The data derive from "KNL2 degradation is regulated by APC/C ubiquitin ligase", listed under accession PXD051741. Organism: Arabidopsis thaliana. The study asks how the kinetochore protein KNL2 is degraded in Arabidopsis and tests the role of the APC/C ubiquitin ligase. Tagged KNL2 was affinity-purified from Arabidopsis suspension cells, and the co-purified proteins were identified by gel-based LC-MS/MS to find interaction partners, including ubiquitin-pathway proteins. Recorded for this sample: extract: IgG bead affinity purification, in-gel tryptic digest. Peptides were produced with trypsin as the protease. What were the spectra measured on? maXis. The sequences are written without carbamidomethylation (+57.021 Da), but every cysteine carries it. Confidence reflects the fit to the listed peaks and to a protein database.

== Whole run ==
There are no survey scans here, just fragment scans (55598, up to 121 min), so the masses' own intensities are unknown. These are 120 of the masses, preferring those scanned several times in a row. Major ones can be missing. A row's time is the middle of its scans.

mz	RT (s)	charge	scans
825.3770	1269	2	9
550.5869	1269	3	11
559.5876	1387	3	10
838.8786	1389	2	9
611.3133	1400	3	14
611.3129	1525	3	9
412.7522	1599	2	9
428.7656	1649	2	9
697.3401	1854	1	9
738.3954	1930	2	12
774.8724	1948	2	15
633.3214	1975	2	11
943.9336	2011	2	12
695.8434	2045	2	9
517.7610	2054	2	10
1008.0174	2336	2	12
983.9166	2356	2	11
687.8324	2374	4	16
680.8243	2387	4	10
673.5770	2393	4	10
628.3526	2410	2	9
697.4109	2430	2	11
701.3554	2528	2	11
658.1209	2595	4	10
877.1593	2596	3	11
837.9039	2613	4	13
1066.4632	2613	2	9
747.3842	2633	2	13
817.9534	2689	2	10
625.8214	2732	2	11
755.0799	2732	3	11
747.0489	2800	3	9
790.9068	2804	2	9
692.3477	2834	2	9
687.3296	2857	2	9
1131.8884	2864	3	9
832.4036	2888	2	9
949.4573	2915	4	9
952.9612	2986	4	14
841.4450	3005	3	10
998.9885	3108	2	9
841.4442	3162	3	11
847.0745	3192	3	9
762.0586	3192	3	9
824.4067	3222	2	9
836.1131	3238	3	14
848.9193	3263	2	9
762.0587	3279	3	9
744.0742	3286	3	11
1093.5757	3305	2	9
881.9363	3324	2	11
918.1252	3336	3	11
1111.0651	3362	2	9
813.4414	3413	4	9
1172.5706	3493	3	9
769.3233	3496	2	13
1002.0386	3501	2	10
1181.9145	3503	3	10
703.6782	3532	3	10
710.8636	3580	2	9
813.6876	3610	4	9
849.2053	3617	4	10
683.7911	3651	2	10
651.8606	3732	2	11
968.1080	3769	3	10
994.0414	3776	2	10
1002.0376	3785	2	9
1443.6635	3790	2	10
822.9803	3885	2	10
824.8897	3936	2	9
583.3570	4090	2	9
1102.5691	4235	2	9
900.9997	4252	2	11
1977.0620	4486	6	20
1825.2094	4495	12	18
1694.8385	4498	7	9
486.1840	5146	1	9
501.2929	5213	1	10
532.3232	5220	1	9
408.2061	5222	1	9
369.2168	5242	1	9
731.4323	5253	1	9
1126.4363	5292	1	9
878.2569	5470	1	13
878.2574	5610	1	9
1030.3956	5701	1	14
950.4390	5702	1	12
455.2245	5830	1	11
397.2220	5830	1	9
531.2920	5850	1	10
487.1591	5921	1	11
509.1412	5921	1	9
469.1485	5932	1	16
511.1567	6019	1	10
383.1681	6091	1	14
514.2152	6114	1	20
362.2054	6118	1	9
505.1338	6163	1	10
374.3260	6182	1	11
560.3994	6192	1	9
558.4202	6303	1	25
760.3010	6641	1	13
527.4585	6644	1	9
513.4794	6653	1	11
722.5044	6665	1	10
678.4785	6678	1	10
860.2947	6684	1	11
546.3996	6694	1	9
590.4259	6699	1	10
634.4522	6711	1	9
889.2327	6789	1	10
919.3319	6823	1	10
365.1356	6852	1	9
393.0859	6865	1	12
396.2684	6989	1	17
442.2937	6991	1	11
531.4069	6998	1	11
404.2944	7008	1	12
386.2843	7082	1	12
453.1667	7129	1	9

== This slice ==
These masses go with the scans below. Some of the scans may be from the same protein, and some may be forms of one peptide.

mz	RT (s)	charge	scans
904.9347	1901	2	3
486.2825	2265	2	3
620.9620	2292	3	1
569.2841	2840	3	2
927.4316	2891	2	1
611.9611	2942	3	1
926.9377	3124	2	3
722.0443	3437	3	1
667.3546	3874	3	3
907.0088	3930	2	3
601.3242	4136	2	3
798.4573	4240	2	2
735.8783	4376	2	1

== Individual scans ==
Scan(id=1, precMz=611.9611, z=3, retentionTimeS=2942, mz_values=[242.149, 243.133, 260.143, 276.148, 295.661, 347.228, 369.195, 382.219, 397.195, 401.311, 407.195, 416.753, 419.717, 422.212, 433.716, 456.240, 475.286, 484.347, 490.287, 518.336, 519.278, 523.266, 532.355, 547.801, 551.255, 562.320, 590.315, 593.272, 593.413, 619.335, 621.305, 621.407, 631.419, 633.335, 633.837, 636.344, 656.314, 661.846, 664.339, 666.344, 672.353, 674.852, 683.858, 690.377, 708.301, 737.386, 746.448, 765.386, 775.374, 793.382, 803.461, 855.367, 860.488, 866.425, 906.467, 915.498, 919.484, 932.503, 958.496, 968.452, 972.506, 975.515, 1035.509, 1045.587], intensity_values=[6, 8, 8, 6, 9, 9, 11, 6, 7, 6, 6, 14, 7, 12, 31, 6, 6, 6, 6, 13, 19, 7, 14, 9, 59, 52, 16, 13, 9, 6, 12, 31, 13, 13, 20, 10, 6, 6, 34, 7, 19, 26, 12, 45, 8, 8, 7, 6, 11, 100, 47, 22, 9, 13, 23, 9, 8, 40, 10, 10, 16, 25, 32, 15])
Peptide call: RPQHAFEIFDWMEK
Estimated confidence: 0.99
Also possible: none found
From: Pentatricopeptide repeat-containing protein At1g02370, mitochondrial (At1g02370, Q9FZ24)
Interpreted peaks: 407.195: y3, 593.272: y4, 708.301: y5, 855.367: y6, 968.452: y7, 382.219: b3, 519.278: b4, 260.143: b4(2+), 590.315: b5, 295.661: b5(2+), 737.386: b6, 369.195: b6(2+), 866.425: b7, 433.716: b7(2+), 621.305: b10(2+), 562.320: a5

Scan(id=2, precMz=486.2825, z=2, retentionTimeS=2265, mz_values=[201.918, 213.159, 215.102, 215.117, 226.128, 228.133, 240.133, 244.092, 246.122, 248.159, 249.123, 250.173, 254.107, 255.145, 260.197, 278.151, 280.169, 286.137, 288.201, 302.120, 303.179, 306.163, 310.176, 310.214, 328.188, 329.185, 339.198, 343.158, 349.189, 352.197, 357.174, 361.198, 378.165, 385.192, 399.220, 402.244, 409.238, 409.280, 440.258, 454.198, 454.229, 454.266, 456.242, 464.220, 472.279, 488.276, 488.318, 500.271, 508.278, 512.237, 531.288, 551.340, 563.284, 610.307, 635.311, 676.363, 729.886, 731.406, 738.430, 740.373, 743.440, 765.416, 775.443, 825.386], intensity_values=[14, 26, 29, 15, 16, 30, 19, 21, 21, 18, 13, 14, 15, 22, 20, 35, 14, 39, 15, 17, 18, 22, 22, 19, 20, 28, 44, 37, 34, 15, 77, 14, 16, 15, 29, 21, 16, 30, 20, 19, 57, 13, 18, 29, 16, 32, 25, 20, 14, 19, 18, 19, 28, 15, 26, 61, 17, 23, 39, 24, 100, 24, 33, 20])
Peptide call: VPVLVDAMK
Estimated confidence: 0.99
Also possible: none found
From: Pentatricopeptide repeat-containing protein At1g02370, mitochondrial (At1g02370, Q9FZ24)
Interpreted peaks: 278.151: y2, 349.189: y3, 464.220: y4, 563.284: y5, 676.363: y6, 775.443: y7, 409.280: b4

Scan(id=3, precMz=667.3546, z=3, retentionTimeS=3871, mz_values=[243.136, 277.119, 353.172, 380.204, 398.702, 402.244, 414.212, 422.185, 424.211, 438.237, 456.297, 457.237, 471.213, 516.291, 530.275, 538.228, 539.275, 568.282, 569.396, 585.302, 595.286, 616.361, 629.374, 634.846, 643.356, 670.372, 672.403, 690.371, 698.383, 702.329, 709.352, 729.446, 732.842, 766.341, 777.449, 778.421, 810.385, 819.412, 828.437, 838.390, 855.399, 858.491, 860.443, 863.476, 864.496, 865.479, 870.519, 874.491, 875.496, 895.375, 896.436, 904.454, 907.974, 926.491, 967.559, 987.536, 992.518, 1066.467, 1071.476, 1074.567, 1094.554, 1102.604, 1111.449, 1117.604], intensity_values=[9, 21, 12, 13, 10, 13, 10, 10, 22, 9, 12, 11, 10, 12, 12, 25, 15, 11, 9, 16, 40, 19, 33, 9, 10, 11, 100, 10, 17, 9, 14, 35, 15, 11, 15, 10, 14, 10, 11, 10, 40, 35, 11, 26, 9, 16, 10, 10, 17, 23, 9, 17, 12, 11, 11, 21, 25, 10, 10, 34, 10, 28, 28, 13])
Peptide call: LSQQQIEVSEEIQDLLK
Estimated confidence: 0.99
Also possible: none found
From: Pentatricopeptide repeat-containing protein At1g02370, mitochondrial (At1g02370, Q9FZ24)
Interpreted peaks: 616.361: y5, 729.446: y6, 858.491: y7, 987.536: y8, 1074.567: y9, 457.237: b4, 585.302: b5, 698.383: b6, 926.491: b8, 810.385: b7-17

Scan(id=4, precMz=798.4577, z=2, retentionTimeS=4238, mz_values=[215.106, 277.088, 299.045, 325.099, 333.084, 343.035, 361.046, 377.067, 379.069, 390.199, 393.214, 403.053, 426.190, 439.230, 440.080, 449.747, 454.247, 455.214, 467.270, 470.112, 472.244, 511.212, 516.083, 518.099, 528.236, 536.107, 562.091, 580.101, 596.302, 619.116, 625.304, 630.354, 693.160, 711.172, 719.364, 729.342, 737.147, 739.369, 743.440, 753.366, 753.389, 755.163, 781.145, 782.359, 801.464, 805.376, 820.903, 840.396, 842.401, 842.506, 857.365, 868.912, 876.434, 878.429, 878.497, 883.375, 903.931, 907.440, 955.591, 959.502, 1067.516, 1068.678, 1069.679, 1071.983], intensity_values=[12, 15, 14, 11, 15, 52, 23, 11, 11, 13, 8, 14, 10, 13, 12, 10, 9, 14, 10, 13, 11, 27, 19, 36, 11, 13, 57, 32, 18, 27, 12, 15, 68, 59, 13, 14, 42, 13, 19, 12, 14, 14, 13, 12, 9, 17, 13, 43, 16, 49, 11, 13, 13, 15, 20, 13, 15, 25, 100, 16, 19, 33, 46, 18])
Peptide call: GQENVLLVLDQVLR
Estimated confidence: 0.90
Also possible: none found
From: Senescence/dehydration-associated protein At3g51250 (At3g51250, Q9SD22)
Interpreted peaks: 630.354: y5, 743.440: y6, 842.506: y7, 955.591: y8, 1068.678: y9, 528.236: b5, 511.212: b5-17

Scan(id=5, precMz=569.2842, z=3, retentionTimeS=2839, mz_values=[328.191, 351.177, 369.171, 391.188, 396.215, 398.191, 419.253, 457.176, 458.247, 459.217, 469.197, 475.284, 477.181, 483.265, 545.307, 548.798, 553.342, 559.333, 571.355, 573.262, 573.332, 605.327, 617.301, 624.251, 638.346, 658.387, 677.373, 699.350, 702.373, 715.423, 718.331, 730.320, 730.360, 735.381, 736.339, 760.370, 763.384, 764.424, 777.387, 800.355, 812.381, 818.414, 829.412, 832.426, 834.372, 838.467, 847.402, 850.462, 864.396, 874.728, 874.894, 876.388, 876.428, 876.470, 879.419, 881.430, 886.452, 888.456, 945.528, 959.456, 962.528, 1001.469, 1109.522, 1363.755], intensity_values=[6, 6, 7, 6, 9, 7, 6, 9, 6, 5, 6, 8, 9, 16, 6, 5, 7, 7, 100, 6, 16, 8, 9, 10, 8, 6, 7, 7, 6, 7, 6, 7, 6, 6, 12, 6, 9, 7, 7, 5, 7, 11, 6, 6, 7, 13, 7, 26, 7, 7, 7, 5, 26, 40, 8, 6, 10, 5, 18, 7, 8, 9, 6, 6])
Peptide call: DSHHFLMSLYAGISK
Estimated confidence: 0.90
Also possible: none found
From: Pentatricopeptide repeat-containing protein At1g02370, mitochondrial (At1g02370, Q9FZ24)
Interpreted peaks: 475.284: y5, 638.346: y6, 838.467: y8, 477.181: b4, 624.251: b5, 369.171: b6(2+), 469.197: b8-18(2+)

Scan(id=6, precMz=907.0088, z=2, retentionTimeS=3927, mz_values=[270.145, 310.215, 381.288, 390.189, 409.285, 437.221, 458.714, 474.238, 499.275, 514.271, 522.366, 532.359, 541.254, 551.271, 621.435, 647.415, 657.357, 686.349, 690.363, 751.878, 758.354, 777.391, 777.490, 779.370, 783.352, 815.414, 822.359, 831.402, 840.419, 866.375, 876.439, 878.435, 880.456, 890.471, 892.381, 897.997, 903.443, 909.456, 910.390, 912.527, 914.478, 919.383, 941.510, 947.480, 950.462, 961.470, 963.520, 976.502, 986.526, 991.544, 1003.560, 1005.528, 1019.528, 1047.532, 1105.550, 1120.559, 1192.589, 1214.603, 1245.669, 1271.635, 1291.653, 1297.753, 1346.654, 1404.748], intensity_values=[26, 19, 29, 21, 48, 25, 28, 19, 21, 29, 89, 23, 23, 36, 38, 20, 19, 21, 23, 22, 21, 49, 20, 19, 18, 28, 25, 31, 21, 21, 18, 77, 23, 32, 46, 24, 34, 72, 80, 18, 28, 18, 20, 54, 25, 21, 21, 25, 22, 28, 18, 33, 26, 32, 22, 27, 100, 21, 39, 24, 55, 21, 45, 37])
Peptide call: VPVLIVSSADMAQEILK
Estimated confidence: 0.90
Also possible: none found
From: Cytochrome P450 71A25 (CYP71A25, Q9STK8)
Interpreted peaks: 947.480: y8, 474.238: y8(2+), 1105.550: y10, 1192.589: y11, 1291.653: y12, 1404.748: y13, 409.285: b4, 522.366: b5, 621.435: b6, 777.490: b8-18, 381.288: a4, 897.997: parent-18(2+), 310.215: int(PVL)

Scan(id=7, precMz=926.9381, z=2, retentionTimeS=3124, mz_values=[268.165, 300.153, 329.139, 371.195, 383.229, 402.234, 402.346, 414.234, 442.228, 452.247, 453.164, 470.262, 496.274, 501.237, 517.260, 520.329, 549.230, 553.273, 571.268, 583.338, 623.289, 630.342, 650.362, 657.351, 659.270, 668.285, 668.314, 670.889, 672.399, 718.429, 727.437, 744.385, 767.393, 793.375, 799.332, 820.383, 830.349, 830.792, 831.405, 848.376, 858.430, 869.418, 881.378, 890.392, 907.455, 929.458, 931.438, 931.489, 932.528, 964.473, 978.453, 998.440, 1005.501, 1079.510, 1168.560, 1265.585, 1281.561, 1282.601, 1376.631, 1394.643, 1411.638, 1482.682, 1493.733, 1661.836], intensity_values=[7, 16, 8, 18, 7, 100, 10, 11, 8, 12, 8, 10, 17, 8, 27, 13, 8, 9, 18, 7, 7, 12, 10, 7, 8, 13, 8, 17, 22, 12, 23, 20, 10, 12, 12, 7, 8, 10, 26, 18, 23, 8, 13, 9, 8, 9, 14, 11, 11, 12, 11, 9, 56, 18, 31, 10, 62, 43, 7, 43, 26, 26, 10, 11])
Peptide call: GLEAAENYFNNLDPSAK
Estimated confidence: 0.99
Also possible: none found
From: Pentatricopeptide repeat-containing protein At1g02370, mitochondrial (At1g02370, Q9FZ24)
Interpreted peaks: 402.234: y4, 517.260: y5, 630.342: y6, 744.385: y7, 858.430: y8, 1005.501: y9, 1168.560: y10, 1282.601: y11, 1411.638: y12, 1482.682: y13, 300.153: b3, 371.195: b4, 442.228: b5, 571.268: b6, 848.376: b8, 1265.585: y11-17, 668.285: b7-17, 414.234: a5, 820.383: a8

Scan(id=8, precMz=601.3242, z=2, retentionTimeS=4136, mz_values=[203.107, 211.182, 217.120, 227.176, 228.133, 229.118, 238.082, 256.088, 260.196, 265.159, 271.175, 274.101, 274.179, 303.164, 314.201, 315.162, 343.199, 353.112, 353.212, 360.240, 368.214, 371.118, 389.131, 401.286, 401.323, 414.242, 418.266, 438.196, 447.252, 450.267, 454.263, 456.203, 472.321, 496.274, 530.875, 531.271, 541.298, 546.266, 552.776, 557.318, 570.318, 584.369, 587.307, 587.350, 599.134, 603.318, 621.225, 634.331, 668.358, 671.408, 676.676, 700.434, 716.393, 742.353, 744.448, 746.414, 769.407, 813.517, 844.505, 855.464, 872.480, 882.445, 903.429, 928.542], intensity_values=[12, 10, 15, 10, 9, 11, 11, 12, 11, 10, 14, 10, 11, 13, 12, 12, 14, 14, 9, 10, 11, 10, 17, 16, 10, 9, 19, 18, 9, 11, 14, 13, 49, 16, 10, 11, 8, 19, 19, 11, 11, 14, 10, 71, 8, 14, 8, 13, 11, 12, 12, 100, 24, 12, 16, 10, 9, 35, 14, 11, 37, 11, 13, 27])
Peptide call: DGTDLIDALLR
Estimated confidence: 0.99
Also possible: none found
From: Cytochrome P450 71A25 (CYP71A25, Q9STK8)
Interpreted peaks: 401.286: y3, 472.321: y4, 587.350: y5, 700.434: y6, 813.517: y7, 928.542: y8, 274.101: b3, 389.131: b4, 271.175: y2-17, 570.318: y5-17, 256.088: b3-18, 371.118: b4-18

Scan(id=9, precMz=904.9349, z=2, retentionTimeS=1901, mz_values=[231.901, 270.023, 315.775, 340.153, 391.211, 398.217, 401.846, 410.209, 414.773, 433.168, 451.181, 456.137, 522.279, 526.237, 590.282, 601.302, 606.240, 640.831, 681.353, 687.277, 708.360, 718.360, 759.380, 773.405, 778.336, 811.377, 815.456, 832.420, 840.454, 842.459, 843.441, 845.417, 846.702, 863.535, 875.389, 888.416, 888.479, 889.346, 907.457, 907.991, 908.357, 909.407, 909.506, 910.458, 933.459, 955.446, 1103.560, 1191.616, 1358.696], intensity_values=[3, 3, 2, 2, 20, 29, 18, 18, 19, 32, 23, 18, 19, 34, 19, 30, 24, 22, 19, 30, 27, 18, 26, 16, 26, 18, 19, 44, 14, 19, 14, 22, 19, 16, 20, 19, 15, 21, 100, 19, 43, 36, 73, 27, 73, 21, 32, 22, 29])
Peptide call: EYTGPASAVTNNTIQDK
Estimated confidence: 0.90
Also possible: none found
From: hypothetical protein (AT9943_LOCUS14297, A0A7G2EW36)
Interpreted peaks: 718.360: y6, 832.420: y7, 933.459: y8, 1103.560: y10, 1358.696: y13, 708.360: y14(2+), 451.181: b4, 433.168: b4-18

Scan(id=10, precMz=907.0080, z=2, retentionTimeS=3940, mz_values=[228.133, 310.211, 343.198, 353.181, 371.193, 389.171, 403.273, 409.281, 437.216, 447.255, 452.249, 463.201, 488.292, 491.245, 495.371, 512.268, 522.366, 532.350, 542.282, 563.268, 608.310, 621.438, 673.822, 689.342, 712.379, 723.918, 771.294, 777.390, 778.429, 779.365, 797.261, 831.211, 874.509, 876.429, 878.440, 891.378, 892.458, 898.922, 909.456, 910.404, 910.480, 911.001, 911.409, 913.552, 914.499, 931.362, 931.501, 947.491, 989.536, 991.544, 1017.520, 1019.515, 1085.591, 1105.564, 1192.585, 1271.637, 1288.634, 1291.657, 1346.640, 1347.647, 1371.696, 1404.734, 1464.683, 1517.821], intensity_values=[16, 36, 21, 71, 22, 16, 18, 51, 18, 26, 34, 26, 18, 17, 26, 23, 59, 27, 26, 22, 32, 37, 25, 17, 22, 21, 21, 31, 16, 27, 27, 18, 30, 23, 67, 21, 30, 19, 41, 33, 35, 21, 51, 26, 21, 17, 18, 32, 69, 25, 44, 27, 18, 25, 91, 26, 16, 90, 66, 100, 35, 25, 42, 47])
Same precursor as scan 6 and at about the same time. Shared peaks include that scan's b4, b5, b6, y8, y10, y11, y12 and y13.
Peptide call: VPVLIVSSADMAQEILK
Estimated confidence: 0.90
Also possible: none found
From: Cytochrome P450 71A25 (CYP71A25, Q9STK8)
Interpreted peaks: 947.491: y8, 1105.564: y10, 1192.585: y11, 1291.657: y12, 1404.734: y13, 1517.821: y14, 409.281: b4, 522.366: b5, 621.438: b6, 310.211: int(PVL), 353.181: int(QEI-18), 371.193: int(QEI)

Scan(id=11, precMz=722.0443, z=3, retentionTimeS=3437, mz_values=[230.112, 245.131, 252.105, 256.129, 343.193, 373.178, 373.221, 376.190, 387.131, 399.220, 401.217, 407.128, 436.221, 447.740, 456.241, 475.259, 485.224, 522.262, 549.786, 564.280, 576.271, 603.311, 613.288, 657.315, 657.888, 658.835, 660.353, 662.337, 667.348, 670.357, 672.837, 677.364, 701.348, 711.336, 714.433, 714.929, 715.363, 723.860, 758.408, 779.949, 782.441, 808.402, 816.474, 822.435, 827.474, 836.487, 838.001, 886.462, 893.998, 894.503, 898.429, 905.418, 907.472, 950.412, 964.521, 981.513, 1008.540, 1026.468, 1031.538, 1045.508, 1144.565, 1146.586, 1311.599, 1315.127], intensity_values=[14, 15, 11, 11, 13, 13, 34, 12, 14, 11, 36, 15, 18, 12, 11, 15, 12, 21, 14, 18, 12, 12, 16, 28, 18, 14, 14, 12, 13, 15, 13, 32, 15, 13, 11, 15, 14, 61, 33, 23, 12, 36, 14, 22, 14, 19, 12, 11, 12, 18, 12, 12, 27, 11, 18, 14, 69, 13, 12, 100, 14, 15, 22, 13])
Peptide call: ARPEVNNLSYLVMLQAMSK
Estimated confidence: 0.99
Also possible: none found
From: Pentatricopeptide repeat-containing protein At1g02370, mitochondrial (At1g02370, Q9FZ24)
Interpreted peaks: 436.221: y4, 564.280: y5, 677.364: y6, 808.402: y7, 907.472: y8, 667.348: b6, 447.740: b8(2+), 981.513: b9, 1144.565: b10, 670.357: b12-17(2+)

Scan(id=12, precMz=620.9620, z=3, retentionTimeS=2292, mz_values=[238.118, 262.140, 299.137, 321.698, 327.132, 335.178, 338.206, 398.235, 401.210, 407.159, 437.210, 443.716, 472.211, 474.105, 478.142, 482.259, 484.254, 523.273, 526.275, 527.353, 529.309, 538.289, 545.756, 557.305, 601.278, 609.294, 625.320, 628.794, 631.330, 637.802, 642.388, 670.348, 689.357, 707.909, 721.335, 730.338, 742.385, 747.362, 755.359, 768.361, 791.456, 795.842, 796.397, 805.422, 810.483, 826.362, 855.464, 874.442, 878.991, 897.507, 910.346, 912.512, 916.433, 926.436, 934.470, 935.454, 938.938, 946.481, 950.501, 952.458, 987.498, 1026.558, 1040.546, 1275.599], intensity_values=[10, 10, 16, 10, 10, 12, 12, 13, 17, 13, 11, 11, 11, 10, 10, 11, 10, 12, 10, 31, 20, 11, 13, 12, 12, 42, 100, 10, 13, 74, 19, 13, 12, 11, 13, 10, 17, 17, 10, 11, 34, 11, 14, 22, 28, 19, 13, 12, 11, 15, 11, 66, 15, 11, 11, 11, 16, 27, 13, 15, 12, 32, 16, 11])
Peptide call: DTAIWGPDAEEFKPER
Estimated confidence: 0.80
Also possible: none found
Interpreted peaks: 529.309: y4, 805.422: y6, 934.470: y7, 609.294: y10(2+), 637.802: y11(2+), 401.210: b4, 987.498: y8-18, 628.794: y11-18(2+)

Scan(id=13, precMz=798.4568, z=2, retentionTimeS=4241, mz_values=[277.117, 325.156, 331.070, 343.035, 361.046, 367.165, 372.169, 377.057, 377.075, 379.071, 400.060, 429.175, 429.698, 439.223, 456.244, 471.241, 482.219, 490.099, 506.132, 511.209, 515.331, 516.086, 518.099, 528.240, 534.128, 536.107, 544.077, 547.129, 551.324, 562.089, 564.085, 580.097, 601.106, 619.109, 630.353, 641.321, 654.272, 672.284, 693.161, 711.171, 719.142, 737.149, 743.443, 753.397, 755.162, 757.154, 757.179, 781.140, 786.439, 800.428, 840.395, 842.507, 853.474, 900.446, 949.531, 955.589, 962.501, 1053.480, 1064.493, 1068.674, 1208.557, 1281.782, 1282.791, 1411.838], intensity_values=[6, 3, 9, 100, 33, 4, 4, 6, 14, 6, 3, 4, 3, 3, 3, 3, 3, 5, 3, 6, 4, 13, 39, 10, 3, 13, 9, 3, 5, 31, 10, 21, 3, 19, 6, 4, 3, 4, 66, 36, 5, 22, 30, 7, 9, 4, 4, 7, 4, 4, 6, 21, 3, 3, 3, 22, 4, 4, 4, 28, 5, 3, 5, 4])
The same precursor as scan 4 and at about the same time. The peaks in common include that scan's b5, y5, y6, y7, y8 and y9.
Peptide call: GQENVLLVLDQVLR
Estimated confidence: 0.99
Also possible: none found
From: Senescence/dehydration-associated protein At3g51250 (At3g51250, Q9SD22)
Interpreted peaks: 515.331: y4, 630.353: y5, 743.443: y6, 842.507: y7, 955.589: y8, 1068.674: y9, 1281.782: y11, 429.175: b4, 528.240: b5, 641.321: b6, 853.474: b8, 511.209: b5-17, 949.531: b9-17

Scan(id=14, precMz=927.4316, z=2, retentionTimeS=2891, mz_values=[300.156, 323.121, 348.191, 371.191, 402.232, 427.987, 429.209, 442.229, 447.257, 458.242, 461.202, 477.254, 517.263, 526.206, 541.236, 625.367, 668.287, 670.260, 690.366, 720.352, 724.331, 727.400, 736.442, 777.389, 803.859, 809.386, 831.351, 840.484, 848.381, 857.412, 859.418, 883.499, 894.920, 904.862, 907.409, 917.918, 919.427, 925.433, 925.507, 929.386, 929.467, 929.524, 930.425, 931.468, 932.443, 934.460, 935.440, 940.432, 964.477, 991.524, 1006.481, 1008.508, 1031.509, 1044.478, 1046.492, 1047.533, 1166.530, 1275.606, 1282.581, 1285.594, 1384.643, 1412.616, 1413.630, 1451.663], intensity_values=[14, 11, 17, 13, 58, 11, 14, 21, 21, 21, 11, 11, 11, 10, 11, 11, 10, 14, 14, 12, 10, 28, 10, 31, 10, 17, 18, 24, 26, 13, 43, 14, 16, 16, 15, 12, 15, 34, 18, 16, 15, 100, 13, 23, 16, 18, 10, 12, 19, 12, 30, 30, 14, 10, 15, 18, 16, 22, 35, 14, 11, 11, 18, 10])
Peptide call: GLEAAENYFN(+0.98)NLDPSAK
Estimated confidence: 0.45
Also possible: GLEAAENYFNN(+0.98)LDPSAK [0.40]
From: Pentatricopeptide repeat-containing protein At1g02370, mitochondrial (At1g02370, Q9FZ24)
Interpreted peaks for the first candidate: 402.232: y4, 517.263: y5, 859.418: y8, 1006.481: y9, 1412.616: y12, 300.156: b3, 371.191: b4, 442.229: b5, 848.381: b8, 668.287: b7-17, 831.351: b8-17, 1413.630: y12 iso1

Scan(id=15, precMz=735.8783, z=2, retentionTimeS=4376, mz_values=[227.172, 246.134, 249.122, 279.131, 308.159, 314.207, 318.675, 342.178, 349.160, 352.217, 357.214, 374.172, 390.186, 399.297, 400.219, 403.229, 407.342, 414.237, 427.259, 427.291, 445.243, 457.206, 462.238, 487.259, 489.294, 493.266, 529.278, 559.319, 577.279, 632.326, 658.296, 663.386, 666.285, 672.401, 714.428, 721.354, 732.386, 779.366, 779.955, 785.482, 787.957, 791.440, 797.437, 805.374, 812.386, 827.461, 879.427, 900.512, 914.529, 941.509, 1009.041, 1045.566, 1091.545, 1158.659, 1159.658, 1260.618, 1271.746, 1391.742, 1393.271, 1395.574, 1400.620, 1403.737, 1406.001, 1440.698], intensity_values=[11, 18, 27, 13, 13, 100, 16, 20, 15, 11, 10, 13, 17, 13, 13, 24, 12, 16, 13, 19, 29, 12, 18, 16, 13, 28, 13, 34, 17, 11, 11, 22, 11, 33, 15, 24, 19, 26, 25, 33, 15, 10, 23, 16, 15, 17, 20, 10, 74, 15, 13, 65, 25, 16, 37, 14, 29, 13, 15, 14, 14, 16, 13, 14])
Peptide call: EFPLYAVASPYLT
Estimated confidence: 0.90
Also possible: none found
From: Cytochrome P450 71A25 (CYP71A25, Q9STK8)
Interpreted peaks: 493.266: y4, 374.172: b3, 487.259: b4, 721.354: b6, 732.386: y7-18, 249.122: a2
Another precursor seems to contribute: TVLIMELINNIAK, charge 2, m/z 736.43; its peaks: 314.207: b3, 427.291: b4, 559.319: y5, 672.401: y6, 914.529: y8, 1045.566: y9, 1158.659: y10, 1271.746: y11

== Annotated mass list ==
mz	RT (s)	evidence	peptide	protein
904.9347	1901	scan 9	EYTGPASAVTNNTIQDK	hypothetical protein (A0A7G2EW36)
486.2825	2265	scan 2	VPVLVDAMK	At1g02370
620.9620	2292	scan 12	DTAIWGPDAEEFKPER (uncertain)	-
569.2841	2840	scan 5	DSHHFLMSLYAGISK	At1g02370
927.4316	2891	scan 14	GLEAAENYFN(+0.98)NLDPSAK (site uncertain)	At1g02370
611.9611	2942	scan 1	RPQHAFEIFDWMEK	At1g02370
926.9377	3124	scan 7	GLEAAENYFNNLDPSAK	At1g02370
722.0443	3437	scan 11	ARPEVNNLSYLVMLQAMSK	At1g02370
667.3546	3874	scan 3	LSQQQIEVSEEIQDLLK	At1g02370
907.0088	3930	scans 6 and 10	VPVLIVSSADMAQEILK	CYP71A25
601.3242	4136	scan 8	DGTDLIDALLR	CYP71A25
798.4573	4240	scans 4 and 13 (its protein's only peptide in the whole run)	GQENVLLVLDQVLR	At3g51250 (rests on one peptide)
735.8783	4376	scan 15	EFPLYAVASPYLT	CYP71A25

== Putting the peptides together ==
- Scans 1, 2, 3, 5, 7, 11 and 14: 6 peptides of Pentatricopeptide repeat-containing protein At1g02370, mitochondrial (At1g02370, Q9FZ24). These scans cover residues 118-131, 153-169, 226-234, 314-328, 342-360 and 517-533 of its 537 residues.
- Scans 6, 8, 10 and 15: 3 peptides of Cytochrome P450 71A25 (CYP71A25, Q9STK8). These scans cover residues 72-88, 255-265 and 478-490 of its 490 residues.